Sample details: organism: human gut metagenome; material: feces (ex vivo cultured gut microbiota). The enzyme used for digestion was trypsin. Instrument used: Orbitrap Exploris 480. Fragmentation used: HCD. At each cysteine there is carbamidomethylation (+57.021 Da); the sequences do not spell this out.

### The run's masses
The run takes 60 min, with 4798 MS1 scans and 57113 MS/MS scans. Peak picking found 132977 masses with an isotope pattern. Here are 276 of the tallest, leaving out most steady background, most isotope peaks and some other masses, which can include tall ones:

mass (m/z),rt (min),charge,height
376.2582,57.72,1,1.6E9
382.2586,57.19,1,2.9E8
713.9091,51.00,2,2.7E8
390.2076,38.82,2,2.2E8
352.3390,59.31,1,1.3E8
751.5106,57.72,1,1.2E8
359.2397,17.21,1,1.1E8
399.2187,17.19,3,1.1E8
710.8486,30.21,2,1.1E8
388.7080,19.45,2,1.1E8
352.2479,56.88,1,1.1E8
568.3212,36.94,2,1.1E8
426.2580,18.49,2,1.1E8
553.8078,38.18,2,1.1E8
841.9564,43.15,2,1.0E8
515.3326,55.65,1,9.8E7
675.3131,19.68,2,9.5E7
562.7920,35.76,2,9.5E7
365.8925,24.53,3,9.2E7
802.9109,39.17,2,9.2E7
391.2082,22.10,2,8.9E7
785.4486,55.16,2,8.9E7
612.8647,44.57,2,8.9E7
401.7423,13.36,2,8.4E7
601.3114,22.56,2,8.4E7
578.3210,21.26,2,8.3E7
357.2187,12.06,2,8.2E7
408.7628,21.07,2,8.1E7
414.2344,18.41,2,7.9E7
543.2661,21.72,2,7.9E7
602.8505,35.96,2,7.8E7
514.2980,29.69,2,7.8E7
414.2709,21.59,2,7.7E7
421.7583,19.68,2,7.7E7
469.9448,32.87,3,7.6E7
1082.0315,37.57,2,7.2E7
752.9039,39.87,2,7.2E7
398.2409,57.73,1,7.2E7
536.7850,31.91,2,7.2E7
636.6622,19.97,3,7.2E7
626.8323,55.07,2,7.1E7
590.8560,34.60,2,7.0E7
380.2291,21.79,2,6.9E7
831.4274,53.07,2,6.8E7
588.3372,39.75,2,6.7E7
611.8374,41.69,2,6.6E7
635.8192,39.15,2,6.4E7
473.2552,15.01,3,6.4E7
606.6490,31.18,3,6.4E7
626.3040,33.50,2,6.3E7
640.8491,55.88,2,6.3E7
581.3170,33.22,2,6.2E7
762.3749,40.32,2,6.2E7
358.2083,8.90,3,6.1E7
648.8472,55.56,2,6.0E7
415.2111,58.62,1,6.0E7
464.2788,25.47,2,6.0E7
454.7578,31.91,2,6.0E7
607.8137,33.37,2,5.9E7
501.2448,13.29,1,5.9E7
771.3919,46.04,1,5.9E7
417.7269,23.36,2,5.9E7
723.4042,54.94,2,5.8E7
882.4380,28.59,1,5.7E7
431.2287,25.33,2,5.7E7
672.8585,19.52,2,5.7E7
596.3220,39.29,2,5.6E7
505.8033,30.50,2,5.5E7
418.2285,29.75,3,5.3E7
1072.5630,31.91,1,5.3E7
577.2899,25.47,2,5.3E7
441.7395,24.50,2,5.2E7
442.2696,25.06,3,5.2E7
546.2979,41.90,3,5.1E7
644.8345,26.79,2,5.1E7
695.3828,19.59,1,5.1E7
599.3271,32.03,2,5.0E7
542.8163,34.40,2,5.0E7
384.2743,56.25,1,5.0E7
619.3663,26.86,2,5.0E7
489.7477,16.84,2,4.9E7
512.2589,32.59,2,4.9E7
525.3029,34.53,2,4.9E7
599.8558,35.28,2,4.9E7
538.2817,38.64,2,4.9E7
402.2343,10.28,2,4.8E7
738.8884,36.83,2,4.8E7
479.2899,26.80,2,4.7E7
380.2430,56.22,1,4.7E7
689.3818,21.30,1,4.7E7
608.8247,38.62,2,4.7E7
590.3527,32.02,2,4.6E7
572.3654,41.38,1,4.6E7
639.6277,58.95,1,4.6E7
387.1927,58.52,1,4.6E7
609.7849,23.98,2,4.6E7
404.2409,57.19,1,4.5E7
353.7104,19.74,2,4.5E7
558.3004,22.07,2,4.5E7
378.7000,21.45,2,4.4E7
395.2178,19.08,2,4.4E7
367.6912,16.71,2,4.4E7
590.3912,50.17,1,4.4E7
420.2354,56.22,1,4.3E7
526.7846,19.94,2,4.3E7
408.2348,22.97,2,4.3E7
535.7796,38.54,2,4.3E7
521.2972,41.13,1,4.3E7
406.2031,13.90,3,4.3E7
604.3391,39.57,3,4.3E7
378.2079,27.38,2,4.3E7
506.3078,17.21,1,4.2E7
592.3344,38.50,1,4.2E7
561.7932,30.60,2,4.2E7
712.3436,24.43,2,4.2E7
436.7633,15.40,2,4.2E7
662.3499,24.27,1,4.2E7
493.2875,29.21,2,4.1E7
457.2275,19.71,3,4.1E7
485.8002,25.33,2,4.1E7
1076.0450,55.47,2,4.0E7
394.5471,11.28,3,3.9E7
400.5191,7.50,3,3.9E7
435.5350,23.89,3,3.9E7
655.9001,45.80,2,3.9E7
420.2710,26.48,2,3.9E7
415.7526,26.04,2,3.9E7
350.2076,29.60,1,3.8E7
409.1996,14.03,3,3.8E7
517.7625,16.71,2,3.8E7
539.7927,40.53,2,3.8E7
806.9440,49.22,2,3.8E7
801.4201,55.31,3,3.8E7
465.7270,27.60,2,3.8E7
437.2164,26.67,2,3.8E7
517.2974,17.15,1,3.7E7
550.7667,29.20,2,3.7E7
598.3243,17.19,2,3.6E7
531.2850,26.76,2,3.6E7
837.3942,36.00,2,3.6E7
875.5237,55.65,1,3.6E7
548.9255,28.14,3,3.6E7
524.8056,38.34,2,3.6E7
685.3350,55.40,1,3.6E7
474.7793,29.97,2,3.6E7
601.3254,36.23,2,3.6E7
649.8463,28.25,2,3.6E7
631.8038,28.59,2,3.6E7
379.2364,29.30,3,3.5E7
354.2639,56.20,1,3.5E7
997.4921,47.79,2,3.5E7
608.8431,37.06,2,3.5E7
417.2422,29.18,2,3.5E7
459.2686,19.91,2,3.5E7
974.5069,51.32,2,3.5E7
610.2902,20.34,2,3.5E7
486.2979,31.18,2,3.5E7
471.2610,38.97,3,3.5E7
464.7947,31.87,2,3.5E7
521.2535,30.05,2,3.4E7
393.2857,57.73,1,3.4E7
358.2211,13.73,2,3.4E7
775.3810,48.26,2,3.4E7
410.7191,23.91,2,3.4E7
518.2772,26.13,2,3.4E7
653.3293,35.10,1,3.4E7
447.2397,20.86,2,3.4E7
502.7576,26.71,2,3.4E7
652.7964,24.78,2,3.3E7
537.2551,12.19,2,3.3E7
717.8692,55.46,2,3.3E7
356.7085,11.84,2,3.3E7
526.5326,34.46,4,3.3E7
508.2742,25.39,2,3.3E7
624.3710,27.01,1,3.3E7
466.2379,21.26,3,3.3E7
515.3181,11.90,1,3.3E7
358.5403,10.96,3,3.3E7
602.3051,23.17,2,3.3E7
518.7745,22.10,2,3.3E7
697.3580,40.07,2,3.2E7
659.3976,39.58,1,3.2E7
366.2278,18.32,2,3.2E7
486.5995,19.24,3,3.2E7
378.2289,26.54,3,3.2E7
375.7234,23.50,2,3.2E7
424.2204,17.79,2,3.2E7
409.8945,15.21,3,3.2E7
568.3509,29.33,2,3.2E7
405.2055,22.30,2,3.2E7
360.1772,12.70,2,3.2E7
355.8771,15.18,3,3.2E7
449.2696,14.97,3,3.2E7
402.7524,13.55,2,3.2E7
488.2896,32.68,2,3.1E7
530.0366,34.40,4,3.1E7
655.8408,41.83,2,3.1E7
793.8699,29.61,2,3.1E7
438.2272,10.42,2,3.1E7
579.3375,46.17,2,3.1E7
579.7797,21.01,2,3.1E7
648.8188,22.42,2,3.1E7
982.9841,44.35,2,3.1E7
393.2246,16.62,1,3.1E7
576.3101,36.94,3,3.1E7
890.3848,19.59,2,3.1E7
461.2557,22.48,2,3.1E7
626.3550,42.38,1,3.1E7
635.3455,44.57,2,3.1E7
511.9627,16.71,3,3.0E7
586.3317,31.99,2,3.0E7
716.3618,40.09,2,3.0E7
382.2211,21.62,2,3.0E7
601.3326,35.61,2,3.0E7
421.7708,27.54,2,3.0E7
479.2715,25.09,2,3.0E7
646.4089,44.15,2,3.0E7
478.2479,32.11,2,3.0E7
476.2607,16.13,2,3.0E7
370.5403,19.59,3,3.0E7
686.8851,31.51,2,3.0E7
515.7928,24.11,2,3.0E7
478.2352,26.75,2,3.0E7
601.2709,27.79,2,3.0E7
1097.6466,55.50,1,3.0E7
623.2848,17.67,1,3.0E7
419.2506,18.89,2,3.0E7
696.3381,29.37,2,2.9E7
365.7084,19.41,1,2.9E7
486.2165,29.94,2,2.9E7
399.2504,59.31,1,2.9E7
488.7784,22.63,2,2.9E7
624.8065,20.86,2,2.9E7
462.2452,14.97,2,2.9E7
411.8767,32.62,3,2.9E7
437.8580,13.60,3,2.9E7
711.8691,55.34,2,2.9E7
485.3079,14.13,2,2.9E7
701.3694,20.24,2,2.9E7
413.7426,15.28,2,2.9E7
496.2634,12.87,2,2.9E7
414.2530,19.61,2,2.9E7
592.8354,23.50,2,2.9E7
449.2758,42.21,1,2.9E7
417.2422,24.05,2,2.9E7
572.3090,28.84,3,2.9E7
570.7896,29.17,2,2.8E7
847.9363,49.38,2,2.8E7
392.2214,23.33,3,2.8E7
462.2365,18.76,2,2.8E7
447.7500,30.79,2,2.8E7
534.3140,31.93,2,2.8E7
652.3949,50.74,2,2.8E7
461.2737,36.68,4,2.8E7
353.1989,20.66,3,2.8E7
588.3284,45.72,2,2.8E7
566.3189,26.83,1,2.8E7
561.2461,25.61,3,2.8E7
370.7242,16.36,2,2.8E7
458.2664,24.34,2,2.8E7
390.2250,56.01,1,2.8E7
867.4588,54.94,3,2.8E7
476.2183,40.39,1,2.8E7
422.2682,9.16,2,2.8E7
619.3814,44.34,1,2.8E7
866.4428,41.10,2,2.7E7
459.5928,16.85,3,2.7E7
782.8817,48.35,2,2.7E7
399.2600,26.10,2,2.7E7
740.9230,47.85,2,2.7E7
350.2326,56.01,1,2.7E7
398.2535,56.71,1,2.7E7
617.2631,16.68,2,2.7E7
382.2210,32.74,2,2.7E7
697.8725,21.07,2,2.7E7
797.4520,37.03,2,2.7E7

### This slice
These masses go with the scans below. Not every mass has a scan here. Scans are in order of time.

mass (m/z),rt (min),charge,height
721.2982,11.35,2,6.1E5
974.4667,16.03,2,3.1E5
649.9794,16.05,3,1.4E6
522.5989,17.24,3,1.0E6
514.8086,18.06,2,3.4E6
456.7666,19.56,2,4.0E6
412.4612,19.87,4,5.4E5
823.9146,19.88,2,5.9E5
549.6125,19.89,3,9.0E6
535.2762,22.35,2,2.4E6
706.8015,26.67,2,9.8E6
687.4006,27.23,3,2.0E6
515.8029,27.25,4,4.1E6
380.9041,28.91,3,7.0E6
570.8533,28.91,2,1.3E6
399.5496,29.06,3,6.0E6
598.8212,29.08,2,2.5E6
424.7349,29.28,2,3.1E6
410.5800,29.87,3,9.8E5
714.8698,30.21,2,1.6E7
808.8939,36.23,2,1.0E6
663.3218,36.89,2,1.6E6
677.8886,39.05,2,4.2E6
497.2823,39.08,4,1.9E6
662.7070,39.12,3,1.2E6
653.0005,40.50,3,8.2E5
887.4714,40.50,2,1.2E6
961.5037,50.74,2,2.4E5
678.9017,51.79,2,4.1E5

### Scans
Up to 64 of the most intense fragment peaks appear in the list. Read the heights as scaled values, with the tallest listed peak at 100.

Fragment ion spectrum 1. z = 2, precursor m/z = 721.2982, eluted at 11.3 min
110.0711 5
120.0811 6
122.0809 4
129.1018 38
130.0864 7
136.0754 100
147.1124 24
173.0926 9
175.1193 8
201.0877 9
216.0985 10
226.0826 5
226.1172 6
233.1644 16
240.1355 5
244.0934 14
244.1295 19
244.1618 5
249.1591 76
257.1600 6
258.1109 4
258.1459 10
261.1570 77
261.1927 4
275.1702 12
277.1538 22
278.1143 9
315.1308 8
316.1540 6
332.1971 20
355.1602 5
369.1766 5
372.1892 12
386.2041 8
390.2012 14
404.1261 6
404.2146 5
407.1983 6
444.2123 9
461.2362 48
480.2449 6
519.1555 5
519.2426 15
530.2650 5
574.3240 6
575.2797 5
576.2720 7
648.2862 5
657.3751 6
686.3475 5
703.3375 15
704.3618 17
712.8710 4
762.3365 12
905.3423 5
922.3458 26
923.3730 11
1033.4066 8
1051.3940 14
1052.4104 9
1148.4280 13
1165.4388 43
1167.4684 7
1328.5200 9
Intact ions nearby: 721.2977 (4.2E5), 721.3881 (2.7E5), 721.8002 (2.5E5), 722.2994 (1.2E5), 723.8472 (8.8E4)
Annotation: {"147.11": "y(1)", "275.17": "y(2)", "404.21": "y(3)", "519.24": "y(4)", "648.29": "y(5)", "762.34": "y(6)", "922.35": "y(7)", "1051.39": "y(8)", "1165.44": "y(9)", "1328.52": "y(10)", "277.15": "b(2)", "923.37": "b(7)", "129.10": "y(1)-H2O", "130.09": "y(1)-NH3", "257.16": "y(2)-H2O", "258.15": "y(2)-NH3", "386.20": "y(3)-H2O", "1033.41": "y(8)-H2O", "1148.43": "y(9)-NH3", "905.34": "b(7)-H2O", "249.16": "a(2)", "216.10": "NE-CO internal", "226.08": "NE-H2O internal", "244.09": "NE internal", "278.11": "YN internal", "404.13": "NEC internal", "136.08": "Imm-Y"}
Ranked matches:
1. LYNECNEDEQK (0.99)

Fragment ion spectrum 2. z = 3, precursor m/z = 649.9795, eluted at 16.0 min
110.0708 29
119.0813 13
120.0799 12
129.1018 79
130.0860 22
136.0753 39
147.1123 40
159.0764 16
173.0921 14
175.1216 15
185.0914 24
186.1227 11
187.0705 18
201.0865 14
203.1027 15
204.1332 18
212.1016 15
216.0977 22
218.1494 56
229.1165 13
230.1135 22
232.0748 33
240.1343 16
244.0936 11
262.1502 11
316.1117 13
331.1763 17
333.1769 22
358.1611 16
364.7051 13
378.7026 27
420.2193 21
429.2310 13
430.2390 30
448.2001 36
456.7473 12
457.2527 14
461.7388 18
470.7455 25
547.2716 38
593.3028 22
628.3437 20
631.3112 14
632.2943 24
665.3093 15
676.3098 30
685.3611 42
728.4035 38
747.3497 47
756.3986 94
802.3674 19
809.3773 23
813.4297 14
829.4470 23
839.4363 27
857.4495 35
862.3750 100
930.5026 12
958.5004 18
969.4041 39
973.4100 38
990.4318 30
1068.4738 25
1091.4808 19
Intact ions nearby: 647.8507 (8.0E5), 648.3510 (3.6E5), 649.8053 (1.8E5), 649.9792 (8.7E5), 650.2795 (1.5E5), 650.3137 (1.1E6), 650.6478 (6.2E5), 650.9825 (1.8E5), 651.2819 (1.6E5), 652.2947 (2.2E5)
Annotation: {"147.11": "y(1)", "218.15": "y(2)", "333.18": "y(3)", "448.20": "y(4)", "547.27": "y(5)", "676.31": "y(6)", "747.35": "y(7)", "862.38": "y(8)", "990.43": "y(9)", "1091.48": "y(10)", "632.29": "y(12)(2+)", "809.38": "y(16)(2+)", "331.18": "b(3)", "430.24": "b(4)", "628.34": "b(6)", "685.36": "b(7)", "756.40": "b(8)", "378.70": "b(8)(2+)", "857.45": "b(9)", "429.23": "b(9)(2+)", "958.50": "b(10)", "129.10": "y(1)-H2O", "130.09": "y(1)-NH3", "973.41": "y(9)-NH3", "839.44": "b(9)-H2O", "420.22": "b(9)-H2O(2+)", "470.75": "b(10)-H2O(2+)", "728.40": "a(8)", "829.45": "a(9)", "930.50": "a(10)", "159.08": "TG internal", "173.09": "AT internal", "185.09": "TT-H2O internal", "187.07": "DA internal", "201.09": "AE internal", "203.10": "TT internal", "212.10": "TQ-H2O internal", "216.10": "QD-CO internal", "229.12": "EV internal", "230.11": "TQ internal", "244.09": "QD internal", "316.11": "DAE internal"}
Ranked matches:
1. SSRVPTGATTQDAEVDDAK (0.99)

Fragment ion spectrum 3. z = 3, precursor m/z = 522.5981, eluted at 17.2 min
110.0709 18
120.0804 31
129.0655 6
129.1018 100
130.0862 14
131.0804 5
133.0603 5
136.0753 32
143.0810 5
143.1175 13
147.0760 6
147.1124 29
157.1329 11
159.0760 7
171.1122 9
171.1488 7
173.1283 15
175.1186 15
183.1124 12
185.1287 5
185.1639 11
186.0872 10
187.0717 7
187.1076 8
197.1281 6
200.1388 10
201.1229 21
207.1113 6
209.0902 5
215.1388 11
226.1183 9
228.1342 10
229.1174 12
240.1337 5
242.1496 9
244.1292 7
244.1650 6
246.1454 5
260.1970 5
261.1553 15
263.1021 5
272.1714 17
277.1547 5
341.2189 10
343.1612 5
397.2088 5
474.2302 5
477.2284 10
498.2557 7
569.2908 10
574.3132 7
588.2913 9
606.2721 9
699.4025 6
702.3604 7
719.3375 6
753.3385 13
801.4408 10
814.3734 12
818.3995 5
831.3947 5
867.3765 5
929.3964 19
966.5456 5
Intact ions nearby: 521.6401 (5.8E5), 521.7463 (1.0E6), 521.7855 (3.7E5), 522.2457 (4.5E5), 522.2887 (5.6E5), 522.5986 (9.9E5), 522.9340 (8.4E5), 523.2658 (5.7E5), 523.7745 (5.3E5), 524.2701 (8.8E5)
Annotation: {"147.11": "y(1)", "261.16": "y(2)", "131.08": "y(2)(2+)", "477.23": "y(4)", "606.27": "y(5)", "753.34": "y(6)", "867.38": "y(7)", "200.14": "b(2)", "699.40": "b(6)", "129.10": "y(1)-H2O", "130.09": "y(1)-NH3", "244.13": "y(2)-NH3", "183.11": "b(2)-NH3", "569.29": "b(5)-NH3", "120.08": "Imm-F"}
Ranked matches:
1. AKKD[Methyl]ELNFETDNK (0.50)
2. AKKDE[Methyl]LNFETDNK (0.20)
3. AKK[Methyl]DELNFETDNK (0.15)
Positional isomers that this scan does not fully resolve.

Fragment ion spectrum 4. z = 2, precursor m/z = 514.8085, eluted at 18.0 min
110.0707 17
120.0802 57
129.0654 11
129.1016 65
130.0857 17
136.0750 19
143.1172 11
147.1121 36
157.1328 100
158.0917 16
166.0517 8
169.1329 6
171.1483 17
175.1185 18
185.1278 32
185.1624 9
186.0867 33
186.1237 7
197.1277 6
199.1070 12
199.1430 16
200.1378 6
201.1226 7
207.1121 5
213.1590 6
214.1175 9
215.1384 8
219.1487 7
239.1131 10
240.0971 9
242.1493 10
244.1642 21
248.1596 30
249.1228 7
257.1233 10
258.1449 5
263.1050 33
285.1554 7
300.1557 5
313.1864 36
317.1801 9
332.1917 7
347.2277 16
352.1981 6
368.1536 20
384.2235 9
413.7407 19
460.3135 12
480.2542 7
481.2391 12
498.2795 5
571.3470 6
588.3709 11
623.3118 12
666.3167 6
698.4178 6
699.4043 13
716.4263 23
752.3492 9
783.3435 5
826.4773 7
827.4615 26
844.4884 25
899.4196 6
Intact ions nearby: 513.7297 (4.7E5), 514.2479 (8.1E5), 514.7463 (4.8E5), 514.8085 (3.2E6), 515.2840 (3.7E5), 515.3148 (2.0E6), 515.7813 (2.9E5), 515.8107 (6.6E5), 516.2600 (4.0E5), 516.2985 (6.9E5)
Annotation: {"147.11": "y(1)", "248.16": "y(2)", "347.23": "y(3)", "460.31": "y(4)", "588.37": "y(5)", "716.43": "y(6)", "844.49": "y(7)", "185.13": "b(2)", "313.19": "b(3)", "129.10": "y(1)-H2O", "130.09": "y(1)-NH3", "571.35": "y(5)-NH3", "698.42": "y(6)-H2O", "699.40": "y(6)-NH3", "826.48": "y(7)-H2O", "827.46": "y(7)-NH3", "413.74": "y(7)-H2O(2+)", "157.13": "a(2)", "185.16": "LV-CO internal", "201.12": "VT internal", "213.16": "LV internal", "242.15": "LQ internal", "257.12": "QQ internal"}
Ranked matches:
1. ALQQQLVTK (0.99)

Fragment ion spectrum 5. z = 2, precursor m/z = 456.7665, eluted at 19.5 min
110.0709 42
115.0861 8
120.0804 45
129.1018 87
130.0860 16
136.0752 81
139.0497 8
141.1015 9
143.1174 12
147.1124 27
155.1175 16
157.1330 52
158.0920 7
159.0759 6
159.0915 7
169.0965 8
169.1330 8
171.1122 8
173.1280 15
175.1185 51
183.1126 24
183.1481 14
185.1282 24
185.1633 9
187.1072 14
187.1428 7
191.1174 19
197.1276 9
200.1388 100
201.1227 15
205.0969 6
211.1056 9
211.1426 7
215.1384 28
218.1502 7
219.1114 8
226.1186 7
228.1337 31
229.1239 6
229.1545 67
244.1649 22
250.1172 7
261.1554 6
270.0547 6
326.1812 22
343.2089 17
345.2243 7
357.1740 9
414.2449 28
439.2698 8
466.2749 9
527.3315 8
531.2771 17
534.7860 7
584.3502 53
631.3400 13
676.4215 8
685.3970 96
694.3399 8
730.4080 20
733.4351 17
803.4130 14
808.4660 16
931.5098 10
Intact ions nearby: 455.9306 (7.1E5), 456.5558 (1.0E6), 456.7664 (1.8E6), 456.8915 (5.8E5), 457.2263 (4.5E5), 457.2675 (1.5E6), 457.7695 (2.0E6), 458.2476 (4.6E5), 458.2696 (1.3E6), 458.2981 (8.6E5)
Annotation: {"175.12": "y(1)", "343.21": "y(3)", "414.24": "y(4)", "527.33": "y(5)", "584.35": "y(6)", "685.40": "y(7)", "228.13": "b(2)", "158.09": "y(1)-NH3", "326.18": "y(3)-NH3", "211.11": "b(2)-NH3", "200.14": "a(2)"}
Ranked matches:
1. NLTGIAPAR (0.99)

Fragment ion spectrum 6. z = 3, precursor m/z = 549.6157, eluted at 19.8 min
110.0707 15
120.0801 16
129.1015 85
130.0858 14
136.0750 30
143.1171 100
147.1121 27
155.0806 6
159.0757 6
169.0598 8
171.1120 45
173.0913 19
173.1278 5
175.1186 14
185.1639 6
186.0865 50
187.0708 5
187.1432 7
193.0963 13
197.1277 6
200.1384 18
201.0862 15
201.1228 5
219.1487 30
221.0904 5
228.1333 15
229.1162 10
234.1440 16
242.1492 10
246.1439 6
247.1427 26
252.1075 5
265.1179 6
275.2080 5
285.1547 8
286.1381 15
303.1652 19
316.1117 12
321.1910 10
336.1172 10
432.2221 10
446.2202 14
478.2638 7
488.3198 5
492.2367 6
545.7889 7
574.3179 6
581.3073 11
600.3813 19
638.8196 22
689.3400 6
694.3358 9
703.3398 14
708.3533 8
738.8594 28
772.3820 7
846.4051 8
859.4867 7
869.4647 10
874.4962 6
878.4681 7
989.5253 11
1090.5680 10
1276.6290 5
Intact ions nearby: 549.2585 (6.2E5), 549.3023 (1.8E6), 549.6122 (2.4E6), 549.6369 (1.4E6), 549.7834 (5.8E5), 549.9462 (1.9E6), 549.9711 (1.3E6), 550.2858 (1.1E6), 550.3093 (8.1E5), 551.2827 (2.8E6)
Annotation: {"147.11": "y(1)", "275.21": "y(2)", "488.32": "y(5)", "874.50": "y(8)", "989.53": "y(9)", "1090.57": "y(10)", "545.79": "y(10)(2+)", "581.31": "y(11)(2+)", "1276.63": "y(12)", "638.82": "y(12)(2+)", "703.34": "y(13)(2+)", "738.86": "y(14)(2+)", "171.11": "b(2)", "242.15": "b(3)", "129.10": "y(1)-H2O", "130.09": "y(1)-NH3", "694.34": "y(13)-H2O(2+)", "143.12": "a(2)", "316.11": "AED internal"}
Ranked matches:
1. GLAEDATDEEKAAAKK (0.99)

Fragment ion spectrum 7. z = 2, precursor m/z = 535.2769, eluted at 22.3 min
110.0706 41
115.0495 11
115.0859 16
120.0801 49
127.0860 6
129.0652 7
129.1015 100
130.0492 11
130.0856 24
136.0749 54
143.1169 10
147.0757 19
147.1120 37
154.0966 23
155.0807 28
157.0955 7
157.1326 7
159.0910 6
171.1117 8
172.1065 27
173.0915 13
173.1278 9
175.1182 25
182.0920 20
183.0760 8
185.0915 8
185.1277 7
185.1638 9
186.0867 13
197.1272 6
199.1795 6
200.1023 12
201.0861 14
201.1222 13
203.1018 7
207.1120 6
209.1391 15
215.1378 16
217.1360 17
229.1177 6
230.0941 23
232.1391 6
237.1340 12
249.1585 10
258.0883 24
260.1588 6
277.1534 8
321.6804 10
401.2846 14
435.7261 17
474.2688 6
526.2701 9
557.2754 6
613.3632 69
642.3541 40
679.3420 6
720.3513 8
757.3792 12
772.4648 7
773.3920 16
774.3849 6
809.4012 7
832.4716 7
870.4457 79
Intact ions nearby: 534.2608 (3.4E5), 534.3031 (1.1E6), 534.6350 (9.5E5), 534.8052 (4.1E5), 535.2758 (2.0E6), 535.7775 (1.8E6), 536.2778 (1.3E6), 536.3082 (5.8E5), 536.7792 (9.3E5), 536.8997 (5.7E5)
Annotation: {"175.12": "y(1)", "401.28": "y(3)", "613.36": "y(5)", "773.39": "y(6)", "870.45": "y(7)", "435.73": "y(7)(2+)", "200.10": "b(2)", "182.09": "b(2)-H2O", "183.08": "b(2)-NH3", "172.11": "a(2)", "526.27": "p-H2O(2+)"}
Ranked matches:
1. QAPCPDIIR (0.99)

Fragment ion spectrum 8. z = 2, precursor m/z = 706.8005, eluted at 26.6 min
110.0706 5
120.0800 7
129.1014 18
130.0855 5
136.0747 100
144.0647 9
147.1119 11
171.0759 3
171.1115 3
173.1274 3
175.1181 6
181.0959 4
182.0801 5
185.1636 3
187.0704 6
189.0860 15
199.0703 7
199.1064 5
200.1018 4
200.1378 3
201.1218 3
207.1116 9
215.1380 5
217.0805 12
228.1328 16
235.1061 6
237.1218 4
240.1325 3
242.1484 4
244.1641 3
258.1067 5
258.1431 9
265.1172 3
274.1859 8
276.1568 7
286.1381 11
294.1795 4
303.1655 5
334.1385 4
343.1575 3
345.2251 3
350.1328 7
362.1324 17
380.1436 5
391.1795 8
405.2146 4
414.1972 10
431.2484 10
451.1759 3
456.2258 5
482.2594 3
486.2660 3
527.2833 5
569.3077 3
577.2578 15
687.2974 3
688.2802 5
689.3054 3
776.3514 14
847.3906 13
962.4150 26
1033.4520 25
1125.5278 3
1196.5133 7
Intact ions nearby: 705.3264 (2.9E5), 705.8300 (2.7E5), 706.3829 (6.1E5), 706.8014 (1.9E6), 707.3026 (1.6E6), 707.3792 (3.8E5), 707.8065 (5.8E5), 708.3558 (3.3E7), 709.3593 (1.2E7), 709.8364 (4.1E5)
Annotation: {"147.11": "y(1)", "276.16": "y(2)", "391.18": "y(3)", "577.26": "y(4)", "776.35": "y(6)", "847.39": "y(7)", "962.42": "y(8)", "1033.45": "y(9)", "1196.51": "y(10)", "217.08": "b(2)", "380.14": "b(3)", "451.18": "b(4)", "129.10": "y(1)-H2O", "130.09": "y(1)-NH3", "258.14": "y(2)-H2O", "199.07": "b(2)-H2O", "362.13": "b(3)-H2O", "189.09": "a(2)", "187.07": "AD internal", "200.10": "AQ internal", "207.11": "YA-CO internal", "235.11": "YA internal", "237.12": "TY-CO internal", "258.11": "ADA internal", "265.12": "TY internal", "350.13": "YAD internal", "136.07": "Imm-Y"}
Ranked matches:
1. DTYADAAQWDEK (0.99)

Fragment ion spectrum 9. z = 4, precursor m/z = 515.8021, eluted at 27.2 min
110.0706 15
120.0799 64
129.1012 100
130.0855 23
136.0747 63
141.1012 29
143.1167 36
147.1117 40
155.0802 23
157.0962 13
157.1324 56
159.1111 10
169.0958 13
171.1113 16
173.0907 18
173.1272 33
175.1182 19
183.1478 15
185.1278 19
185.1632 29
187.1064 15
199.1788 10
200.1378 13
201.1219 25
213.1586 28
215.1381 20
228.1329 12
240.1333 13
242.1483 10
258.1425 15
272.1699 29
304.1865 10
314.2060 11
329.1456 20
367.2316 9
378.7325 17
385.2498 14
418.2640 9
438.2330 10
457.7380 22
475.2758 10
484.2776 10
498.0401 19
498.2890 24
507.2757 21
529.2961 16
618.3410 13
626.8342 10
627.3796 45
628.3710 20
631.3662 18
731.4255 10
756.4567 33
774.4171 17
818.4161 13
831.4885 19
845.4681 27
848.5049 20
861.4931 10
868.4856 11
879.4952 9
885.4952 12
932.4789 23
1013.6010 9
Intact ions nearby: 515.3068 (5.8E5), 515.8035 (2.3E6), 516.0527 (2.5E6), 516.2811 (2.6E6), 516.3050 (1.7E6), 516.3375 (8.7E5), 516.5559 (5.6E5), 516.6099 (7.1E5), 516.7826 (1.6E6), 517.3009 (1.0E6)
Annotation: {"147.11": "y(1)", "159.11": "y(3)(2+)", "418.26": "y(4)", "756.46": "y(7)", "378.73": "y(7)(2+)", "885.50": "y(8)", "1013.60": "y(9)", "861.49": "y(15)(2+)", "631.37": "y(17)(3+)", "498.04": "y(18)(4+)", "169.10": "b(2)", "129.10": "y(1)-H2O", "130.09": "y(1)-NH3", "201.12": "y(4)-NH3(2+)", "529.30": "y(5)-NH3", "498.29": "y(9)-H2O(2+)", "141.10": "a(2)"}
Ranked matches:
1. APGIIDRQPVKEPLQTGIK (0.90)
Likely also present: VGTM[Oxidation]IEIPR (2+, m/z 516.28): b(2) 157.10, y(1) 175.12, b(3) 258.14, y(2) 272.17, y(5) 627.38, y(6) 774.42, y(8) 932.48

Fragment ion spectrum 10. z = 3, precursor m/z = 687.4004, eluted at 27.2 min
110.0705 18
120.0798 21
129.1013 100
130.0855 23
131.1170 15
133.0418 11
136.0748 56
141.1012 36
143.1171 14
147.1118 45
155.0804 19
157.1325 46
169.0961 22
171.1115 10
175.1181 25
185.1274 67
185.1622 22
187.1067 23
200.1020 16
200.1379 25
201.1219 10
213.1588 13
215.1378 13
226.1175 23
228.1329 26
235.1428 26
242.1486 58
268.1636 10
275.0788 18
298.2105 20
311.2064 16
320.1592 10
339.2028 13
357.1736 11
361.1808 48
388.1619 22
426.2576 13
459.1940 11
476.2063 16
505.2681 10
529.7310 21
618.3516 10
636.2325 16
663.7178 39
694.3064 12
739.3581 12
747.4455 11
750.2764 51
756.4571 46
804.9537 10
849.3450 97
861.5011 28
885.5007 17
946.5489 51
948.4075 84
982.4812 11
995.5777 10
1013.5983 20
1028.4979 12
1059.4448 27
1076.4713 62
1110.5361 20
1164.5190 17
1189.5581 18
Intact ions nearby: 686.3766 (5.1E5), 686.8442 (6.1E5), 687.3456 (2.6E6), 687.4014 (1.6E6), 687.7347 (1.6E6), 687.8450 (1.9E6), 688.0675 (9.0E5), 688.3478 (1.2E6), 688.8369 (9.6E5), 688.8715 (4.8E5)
The same neutral mass as scan 9, in a different charge state and at about the same time. The peaks in common include that scan's b(2), y(1), y(7), y(8), y(9) and y(15)(2+).
Annotation: {"147.11": "y(1)", "756.46": "y(7)", "885.50": "y(8)", "1013.60": "y(9)", "747.45": "y(13)(2+)", "804.95": "y(14)(2+)", "861.50": "y(15)(2+)", "946.55": "y(17)(2+)", "663.72": "y(18)(3+)", "169.10": "b(2)", "226.12": "b(3)", "339.20": "b(4)", "129.10": "y(1)-H2O", "130.09": "y(1)-NH3", "201.12": "y(4)-NH3(2+)", "995.58": "y(9)-H2O", "141.10": "a(2)", "311.21": "a(4)", "268.16": "PGI internal"}
Ranked matches:
1. APGIIDRQPVKEPLQTGIK (0.99)

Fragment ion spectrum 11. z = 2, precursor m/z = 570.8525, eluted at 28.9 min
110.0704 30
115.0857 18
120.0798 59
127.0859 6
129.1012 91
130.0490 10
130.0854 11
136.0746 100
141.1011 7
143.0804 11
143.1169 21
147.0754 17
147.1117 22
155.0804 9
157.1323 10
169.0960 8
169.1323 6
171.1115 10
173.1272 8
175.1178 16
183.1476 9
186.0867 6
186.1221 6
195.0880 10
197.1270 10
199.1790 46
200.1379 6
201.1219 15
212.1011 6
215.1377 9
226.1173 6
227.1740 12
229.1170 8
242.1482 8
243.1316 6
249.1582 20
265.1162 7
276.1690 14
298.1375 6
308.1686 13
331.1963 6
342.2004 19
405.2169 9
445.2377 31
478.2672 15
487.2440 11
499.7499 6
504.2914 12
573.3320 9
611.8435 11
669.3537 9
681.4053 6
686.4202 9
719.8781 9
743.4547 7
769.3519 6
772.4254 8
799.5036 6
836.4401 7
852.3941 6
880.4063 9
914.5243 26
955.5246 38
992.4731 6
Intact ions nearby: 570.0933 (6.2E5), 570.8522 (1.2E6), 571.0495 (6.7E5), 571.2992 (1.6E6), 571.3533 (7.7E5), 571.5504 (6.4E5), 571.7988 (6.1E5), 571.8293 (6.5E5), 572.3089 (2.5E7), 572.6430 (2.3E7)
Annotation: {"147.11": "y(1)", "445.24": "y(4)", "573.33": "y(5)", "686.42": "y(6)", "799.50": "y(7)", "914.52": "y(8)", "227.17": "b(2)", "342.20": "b(3)", "129.10": "y(1)-H2O", "130.09": "y(1)-NH3", "199.18": "a(2)"}
Ranked matches:
1. LIDILKPSNK (0.99)

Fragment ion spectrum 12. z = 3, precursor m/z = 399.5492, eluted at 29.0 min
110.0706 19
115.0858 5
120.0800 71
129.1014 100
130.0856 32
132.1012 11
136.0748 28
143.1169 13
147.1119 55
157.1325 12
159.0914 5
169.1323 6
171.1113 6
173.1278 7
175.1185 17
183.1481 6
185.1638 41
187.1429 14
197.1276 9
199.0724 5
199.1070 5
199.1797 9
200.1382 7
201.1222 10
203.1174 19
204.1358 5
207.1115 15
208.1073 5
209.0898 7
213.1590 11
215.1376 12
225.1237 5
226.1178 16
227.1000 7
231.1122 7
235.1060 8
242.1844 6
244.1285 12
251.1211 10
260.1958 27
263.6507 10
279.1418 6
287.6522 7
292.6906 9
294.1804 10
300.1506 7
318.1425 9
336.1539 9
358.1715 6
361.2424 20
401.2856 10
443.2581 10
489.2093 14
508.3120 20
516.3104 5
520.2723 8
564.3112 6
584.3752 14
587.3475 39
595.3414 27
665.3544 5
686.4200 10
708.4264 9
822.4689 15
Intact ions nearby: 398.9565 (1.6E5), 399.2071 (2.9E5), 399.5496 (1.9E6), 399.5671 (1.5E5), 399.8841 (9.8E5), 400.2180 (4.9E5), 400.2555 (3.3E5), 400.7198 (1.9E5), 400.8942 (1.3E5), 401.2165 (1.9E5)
Annotation: {"147.11": "y(1)", "260.20": "y(2)", "361.24": "y(3)", "508.31": "y(4)", "595.34": "y(5)", "708.43": "y(6)", "822.47": "y(7)", "489.21": "b(4)", "129.10": "y(1)-H2O", "130.09": "y(1)-NH3", "242.18": "y(2)-H2O", "318.14": "SFT-H2O internal", "336.15": "SFT internal", "358.17": "DKN internal", "443.26": "KNIS internal", "120.08": "Imm-F"}
Ranked matches:
1. MDKNISFTLK (0.99)

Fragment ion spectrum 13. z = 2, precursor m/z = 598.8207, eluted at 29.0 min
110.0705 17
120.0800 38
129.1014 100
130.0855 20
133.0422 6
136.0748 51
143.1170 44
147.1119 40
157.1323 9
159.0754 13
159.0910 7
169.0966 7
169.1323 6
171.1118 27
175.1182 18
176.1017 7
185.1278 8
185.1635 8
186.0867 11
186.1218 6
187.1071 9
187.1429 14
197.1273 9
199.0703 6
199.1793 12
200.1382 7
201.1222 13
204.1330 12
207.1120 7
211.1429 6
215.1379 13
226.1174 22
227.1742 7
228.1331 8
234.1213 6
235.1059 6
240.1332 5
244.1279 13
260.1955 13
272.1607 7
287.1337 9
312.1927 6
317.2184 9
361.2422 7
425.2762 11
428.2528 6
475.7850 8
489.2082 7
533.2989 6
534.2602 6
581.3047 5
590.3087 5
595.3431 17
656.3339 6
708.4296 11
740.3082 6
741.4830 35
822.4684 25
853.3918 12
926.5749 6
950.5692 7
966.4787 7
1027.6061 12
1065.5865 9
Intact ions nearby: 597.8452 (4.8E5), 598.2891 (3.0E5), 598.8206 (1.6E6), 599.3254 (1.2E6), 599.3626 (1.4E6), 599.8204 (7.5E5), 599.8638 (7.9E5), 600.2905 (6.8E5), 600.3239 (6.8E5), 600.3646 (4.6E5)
The same neutral mass as scan 12, at another charge and at about the same time. The peaks in common include scan 12's b(4), y(1), y(2), y(3), y(5), y(6) and y(7).
Annotation: {"147.11": "y(1)", "260.20": "y(2)", "361.24": "y(3)", "595.34": "y(5)", "708.43": "y(6)", "822.47": "y(7)", "950.57": "y(8)", "475.79": "y(8)(2+)", "1065.59": "y(9)", "533.30": "y(9)(2+)", "489.21": "b(4)", "129.10": "y(1)-H2O", "130.09": "y(1)-NH3", "590.31": "p-NH3(2+)", "120.08": "Imm-F"}
Ranked matches:
1. MDKNISFTLK (0.99)

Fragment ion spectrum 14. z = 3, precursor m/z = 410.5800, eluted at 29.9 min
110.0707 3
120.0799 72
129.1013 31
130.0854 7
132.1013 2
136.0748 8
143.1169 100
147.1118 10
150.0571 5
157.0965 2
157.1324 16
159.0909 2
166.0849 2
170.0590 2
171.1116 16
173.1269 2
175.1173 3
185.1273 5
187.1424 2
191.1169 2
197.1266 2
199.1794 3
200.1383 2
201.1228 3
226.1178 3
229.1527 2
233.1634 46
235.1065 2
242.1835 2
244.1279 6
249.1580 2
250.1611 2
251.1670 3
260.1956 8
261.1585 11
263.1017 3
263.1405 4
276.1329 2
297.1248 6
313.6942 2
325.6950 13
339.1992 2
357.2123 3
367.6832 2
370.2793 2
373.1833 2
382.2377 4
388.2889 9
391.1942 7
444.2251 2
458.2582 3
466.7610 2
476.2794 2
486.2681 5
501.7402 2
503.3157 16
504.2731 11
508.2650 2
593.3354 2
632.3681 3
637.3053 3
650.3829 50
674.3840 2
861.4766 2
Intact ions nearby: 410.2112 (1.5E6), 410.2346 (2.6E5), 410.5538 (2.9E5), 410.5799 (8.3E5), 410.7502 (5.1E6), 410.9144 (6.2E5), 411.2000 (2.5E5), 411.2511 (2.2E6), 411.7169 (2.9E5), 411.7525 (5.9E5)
Annotation: {"458.26": "y(4)", "861.48": "y(7)", "466.76": "y(8)(2+)", "185.13": "b(2)", "229.15": "y(2)-NH3", "157.13": "a(2)", "120.08": "Imm-F"}
Ranked matches:
1. AILAFQKPDKV (0.40)

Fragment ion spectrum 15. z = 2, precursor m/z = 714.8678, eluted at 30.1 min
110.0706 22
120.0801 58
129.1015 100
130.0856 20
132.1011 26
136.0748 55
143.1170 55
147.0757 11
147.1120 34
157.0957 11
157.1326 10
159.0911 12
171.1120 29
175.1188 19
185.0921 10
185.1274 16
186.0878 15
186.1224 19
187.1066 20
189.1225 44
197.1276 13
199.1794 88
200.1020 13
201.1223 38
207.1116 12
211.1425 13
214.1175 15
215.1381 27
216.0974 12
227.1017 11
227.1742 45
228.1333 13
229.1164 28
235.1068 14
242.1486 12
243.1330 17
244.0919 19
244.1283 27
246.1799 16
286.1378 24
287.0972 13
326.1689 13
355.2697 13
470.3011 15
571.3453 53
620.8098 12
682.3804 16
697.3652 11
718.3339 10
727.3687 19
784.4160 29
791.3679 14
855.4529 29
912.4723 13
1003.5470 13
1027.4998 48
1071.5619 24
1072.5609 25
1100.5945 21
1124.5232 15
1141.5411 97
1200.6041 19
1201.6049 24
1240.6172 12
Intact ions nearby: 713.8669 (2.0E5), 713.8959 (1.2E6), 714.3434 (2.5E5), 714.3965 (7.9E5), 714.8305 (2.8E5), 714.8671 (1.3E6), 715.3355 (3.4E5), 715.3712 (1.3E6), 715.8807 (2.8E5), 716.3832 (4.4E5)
Annotation: {"132.10": "y(1)", "189.12": "y(2)", "355.27": "b(3)", "784.42": "b(7)", "855.45": "b(8)", "912.47": "b(9)", "1027.50": "b(10)", "1141.54": "b(11)", "1240.62": "b(12)", "620.81": "b(12)(2+)", "171.11": "y(2)-H2O", "1124.52": "b(11)-NH3", "244.09": "AGD internal", "287.10": "GDN internal"}
Ranked matches:
1. KLLDQGEAGDNVGL (0.99)

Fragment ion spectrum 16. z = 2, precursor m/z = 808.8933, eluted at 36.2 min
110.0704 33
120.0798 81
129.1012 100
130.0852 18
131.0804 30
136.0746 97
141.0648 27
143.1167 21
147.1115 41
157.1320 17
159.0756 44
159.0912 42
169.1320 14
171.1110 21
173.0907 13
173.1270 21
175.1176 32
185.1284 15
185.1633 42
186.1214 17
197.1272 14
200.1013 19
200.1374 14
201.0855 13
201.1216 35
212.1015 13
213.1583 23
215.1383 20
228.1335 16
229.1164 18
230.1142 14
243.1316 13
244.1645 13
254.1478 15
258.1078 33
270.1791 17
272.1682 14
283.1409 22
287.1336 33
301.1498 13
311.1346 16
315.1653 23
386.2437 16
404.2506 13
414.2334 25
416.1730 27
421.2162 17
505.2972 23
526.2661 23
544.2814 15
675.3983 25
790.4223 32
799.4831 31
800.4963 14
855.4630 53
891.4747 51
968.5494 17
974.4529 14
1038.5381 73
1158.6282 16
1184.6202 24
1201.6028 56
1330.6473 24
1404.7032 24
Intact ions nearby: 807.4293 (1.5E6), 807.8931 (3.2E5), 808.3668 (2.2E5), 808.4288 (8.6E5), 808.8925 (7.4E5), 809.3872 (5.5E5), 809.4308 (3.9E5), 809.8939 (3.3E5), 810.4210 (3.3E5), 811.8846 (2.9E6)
Annotation: {"147.11": "y(1)", "404.25": "y(4)", "505.30": "y(5)", "675.40": "y(7)", "790.42": "y(8)", "891.47": "y(9)", "1038.54": "y(10)", "1201.60": "y(11)", "1330.65": "y(12)", "159.08": "b(2)", "287.13": "b(3)", "416.17": "b(4)", "129.10": "y(1)-H2O", "130.09": "y(1)-NH3", "386.24": "y(4)-H2O", "141.06": "b(2)-H2O", "131.08": "a(2)", "143.12": "GI-CO internal", "171.11": "GI internal", "173.09": "TA internal", "197.13": "IT-H2O internal", "200.10": "AQ internal", "215.14": "IT internal", "230.11": "QE-CO internal", "258.11": "QE internal", "283.14": "YF-CO internal", "311.13": "YF internal", "120.08": "Imm-F", "136.07": "Imm-Y"}
Ranked matches:
1. SAQEYFTDGITASVK (0.99)

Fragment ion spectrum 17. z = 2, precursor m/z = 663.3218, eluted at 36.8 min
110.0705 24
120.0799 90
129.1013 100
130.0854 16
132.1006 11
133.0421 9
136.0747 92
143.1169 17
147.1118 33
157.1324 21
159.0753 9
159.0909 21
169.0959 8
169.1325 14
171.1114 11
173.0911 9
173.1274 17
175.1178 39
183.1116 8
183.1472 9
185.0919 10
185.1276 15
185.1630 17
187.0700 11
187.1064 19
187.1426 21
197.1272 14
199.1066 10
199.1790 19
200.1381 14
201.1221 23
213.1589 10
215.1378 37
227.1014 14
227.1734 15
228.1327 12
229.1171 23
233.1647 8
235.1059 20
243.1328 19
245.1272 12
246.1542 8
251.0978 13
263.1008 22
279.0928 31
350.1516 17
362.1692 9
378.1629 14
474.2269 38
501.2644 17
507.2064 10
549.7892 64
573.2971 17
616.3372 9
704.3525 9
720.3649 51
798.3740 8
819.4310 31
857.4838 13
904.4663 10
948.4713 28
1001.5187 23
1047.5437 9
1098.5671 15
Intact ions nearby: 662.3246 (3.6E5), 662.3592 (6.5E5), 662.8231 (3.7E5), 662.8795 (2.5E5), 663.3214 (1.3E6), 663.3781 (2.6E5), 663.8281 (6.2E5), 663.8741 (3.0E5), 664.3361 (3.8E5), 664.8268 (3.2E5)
Annotation: {"175.12": "y(1)", "474.23": "y(4)", "573.30": "y(5)", "720.36": "y(6)", "819.43": "y(7)", "948.47": "y(8)", "1047.54": "y(9)", "279.09": "b(2)", "378.16": "b(3)", "507.21": "b(4)", "251.10": "a(2)", "120.08": "Imm-F", "136.07": "Imm-Y"}
Ranked matches:
1. YDVEVFVPSDR (0.99)

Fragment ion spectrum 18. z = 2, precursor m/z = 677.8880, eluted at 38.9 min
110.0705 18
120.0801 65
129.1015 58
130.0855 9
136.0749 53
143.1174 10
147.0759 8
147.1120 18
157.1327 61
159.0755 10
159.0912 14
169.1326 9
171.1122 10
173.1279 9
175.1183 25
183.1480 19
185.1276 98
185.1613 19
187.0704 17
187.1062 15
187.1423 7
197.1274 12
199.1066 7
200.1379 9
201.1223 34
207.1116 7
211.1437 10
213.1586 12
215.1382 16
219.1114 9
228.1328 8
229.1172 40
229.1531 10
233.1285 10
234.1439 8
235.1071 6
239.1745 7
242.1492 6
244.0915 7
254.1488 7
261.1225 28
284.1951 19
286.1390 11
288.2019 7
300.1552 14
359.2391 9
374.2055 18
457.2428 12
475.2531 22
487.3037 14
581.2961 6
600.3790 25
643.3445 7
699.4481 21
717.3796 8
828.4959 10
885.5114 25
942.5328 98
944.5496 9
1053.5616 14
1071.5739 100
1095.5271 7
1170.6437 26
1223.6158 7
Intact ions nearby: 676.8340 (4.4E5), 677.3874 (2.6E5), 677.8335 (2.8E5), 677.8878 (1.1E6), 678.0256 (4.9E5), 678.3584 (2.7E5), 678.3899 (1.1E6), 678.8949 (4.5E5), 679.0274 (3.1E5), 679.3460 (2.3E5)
Annotation: {"175.12": "y(1)", "288.20": "y(2)", "359.24": "y(3)", "600.38": "y(5)", "699.45": "y(6)", "828.50": "y(7)", "885.51": "y(8)", "942.53": "y(9)", "1071.57": "y(10)", "1170.64": "y(11)", "185.13": "b(2)", "284.20": "b(3)", "1053.56": "y(10)-H2O", "157.13": "a(2)", "159.08": "EG-CO internal", "187.07": "EG internal", "201.12": "VE-CO internal", "213.16": "LV internal", "229.12": "VE internal", "242.15": "IQ internal", "244.09": "EGG internal", "286.14": "VEG internal"}
Ranked matches:
1. ALVEGGEVIQALR (0.99)

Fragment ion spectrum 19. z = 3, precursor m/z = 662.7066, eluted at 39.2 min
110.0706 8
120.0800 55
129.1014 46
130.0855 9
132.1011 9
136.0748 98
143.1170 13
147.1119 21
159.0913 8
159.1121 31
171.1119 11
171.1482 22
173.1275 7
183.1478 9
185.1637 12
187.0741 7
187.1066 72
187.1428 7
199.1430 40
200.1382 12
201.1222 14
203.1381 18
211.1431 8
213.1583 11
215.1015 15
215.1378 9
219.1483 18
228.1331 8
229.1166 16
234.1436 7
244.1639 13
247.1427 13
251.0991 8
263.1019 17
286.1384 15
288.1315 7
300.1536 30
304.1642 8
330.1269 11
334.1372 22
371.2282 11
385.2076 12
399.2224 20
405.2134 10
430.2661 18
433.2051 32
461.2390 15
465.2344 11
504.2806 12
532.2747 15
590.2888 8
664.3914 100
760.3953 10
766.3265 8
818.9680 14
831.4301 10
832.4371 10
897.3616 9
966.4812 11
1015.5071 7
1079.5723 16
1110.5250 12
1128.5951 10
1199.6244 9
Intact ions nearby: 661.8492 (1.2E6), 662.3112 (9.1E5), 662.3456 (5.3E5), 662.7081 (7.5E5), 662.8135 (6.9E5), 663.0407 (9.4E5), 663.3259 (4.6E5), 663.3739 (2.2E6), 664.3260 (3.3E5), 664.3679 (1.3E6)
Annotation: {"147.11": "y(1)", "234.14": "y(2)", "430.27": "y(4)", "818.97": "y(14)(2+)", "187.11": "b(2)", "129.10": "y(1)-H2O", "130.09": "y(1)-NH3", "159.11": "a(2)", "461.24": "SYPI internal", "110.07": "Imm-H", "136.07": "Imm-Y"}
Ranked matches:
1. VSYPIYHIENIVKPVSK (0.90)

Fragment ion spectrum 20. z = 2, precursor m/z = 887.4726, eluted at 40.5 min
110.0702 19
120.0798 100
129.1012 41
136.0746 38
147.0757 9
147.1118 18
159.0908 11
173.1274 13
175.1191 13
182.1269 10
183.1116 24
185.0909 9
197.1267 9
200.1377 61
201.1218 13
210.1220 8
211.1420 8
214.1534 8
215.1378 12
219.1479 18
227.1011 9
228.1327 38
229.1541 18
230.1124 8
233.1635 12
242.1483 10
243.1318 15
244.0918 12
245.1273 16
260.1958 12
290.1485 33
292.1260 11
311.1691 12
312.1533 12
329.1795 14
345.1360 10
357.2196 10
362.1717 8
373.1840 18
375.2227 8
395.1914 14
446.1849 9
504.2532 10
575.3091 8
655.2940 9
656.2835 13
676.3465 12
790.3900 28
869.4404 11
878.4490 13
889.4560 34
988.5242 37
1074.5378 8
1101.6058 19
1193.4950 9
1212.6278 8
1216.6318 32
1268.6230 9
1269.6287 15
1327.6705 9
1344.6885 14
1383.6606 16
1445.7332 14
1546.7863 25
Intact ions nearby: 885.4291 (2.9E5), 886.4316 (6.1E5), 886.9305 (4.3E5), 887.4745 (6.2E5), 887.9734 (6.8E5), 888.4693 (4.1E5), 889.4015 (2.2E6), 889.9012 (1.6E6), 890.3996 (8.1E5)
Annotation: no ion series assigned
Ranked matches: unassigned

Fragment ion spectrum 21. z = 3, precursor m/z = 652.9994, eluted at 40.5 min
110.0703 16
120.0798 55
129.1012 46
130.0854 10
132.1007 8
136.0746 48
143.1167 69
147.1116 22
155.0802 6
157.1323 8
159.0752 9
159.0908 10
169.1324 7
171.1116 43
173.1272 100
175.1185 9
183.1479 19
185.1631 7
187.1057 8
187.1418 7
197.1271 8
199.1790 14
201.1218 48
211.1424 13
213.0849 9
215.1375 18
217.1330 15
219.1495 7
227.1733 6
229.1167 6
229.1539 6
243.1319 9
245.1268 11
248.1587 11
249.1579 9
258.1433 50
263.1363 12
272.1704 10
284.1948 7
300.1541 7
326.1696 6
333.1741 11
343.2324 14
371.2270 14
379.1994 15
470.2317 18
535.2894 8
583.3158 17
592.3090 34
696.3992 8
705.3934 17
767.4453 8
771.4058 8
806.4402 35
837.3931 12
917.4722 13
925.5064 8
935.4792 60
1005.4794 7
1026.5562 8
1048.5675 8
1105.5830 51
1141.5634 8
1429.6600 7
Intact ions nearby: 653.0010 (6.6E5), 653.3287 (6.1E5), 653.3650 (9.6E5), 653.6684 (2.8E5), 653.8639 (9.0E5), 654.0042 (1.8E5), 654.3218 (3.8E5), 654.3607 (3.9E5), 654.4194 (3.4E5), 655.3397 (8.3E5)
Annotation: no ion series assigned
Ranked matches: no reliable match

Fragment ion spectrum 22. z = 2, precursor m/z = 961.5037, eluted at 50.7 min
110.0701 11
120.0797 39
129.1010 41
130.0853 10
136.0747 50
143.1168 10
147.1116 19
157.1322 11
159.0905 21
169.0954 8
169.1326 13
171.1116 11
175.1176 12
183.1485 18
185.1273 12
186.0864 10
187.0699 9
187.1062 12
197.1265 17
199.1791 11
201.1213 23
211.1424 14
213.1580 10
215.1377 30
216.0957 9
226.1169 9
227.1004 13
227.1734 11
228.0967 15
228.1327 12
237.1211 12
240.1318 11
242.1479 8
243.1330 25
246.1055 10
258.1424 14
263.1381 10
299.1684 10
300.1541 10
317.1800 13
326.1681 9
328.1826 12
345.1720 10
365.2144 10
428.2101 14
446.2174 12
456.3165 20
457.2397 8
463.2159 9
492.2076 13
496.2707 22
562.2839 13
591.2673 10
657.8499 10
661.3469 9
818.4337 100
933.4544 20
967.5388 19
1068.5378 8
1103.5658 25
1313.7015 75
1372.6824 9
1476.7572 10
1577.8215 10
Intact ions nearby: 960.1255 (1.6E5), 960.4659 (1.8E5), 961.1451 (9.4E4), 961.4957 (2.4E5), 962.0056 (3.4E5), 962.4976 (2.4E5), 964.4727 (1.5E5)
Annotation: {"147.11": "y(1)", "365.21": "y(3)", "818.43": "y(8)", "933.45": "y(9)", "1103.57": "y(11)", "1313.70": "y(13)", "1476.76": "y(14)", "1577.82": "y(15)", "246.11": "b(3)", "345.17": "b(4)", "446.22": "b(5)", "129.10": "y(1)-H2O", "130.09": "y(1)-NH3", "201.12": "y(2)-NH3", "228.10": "b(3)-H2O", "428.21": "b(5)-H2O", "591.27": "b(6)-H2O", "317.18": "a(4)", "143.12": "LG-CO internal", "171.11": "LG internal", "183.15": "PL-CO internal", "187.07": "AD internal", "211.14": "PL internal", "226.12": "PGA internal", "240.13": "TGV-H2O internal", "258.14": "TGV internal", "300.15": "ADI internal", "326.17": "LDP internal", "496.27": "PLGLD internal", "120.08": "Imm-F", "136.07": "Imm-Y"}
Ranked matches:
1. STGVTYPLGLDPGADIFAK (0.99)

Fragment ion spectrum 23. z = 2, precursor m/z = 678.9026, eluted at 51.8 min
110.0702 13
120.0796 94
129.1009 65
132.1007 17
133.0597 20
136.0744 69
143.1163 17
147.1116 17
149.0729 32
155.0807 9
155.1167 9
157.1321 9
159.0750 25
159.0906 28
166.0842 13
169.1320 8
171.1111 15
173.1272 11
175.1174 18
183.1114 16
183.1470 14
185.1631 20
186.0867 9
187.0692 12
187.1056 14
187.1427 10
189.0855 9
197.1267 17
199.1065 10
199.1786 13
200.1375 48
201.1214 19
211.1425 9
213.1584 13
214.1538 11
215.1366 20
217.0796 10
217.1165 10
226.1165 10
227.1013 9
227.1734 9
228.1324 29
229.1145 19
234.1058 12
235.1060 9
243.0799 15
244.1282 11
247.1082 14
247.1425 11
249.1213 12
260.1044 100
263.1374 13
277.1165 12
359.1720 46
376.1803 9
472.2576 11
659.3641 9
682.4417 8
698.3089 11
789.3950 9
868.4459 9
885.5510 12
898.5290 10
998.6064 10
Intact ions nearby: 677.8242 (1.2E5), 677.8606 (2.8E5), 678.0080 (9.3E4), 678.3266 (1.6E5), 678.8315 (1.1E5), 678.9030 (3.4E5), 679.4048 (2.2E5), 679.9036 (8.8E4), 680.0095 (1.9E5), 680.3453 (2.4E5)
Annotation: {"132.10": "y(1)", "659.36": "y(6)", "885.55": "y(8)", "998.61": "y(9)", "260.10": "b(2)", "359.17": "b(3)", "472.26": "b(4)", "228.13": "y(2)-H2O", "229.11": "y(2)-NH3", "243.08": "b(2)-NH3"}
Ranked matches:
1. MQVILLDKVANL (0.60)

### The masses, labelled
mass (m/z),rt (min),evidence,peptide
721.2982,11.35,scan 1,LYNECNEDEQK
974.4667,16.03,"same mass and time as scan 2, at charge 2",SSRVPTGATTQDAEVDDAK
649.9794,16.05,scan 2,SSRVPTGATTQDAEVDDAK
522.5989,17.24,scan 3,AKKD[Methyl]ELNFETDNK (site uncertain)
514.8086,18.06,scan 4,ALQQQLVTK
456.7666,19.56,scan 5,NLTGIAPAR
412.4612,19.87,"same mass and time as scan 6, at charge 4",GLAEDATDEEKAAAKK
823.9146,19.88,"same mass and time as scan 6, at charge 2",GLAEDATDEEKAAAKK
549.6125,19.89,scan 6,GLAEDATDEEKAAAKK
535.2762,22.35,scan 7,QAPCPDIIR
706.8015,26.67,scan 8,DTYADAAQWDEK
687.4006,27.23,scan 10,APGIIDRQPVKEPLQTGIK
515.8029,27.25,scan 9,APGIIDRQPVKEPLQTGIK
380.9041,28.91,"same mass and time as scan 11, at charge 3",LIDILKPSNK
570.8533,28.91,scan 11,LIDILKPSNK
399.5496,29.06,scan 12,MDKNISFTLK
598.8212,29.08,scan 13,MDKNISFTLK
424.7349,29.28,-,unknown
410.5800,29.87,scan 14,AILAFQKPDKV (only a guess)
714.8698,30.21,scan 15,KLLDQGEAGDNVGL
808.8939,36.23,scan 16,SAQEYFTDGITASVK
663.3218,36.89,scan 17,YDVEVFVPSDR
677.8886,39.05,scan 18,ALVEGGEVIQALR
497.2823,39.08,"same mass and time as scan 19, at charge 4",VSYPIYHIENIVKPVSK
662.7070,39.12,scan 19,VSYPIYHIENIVKPVSK
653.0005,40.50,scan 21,unknown
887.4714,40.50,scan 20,unknown
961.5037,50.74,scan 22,STGVTYPLGLDPGADIFAK
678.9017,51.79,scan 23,MQVILLDKVANL (uncertain)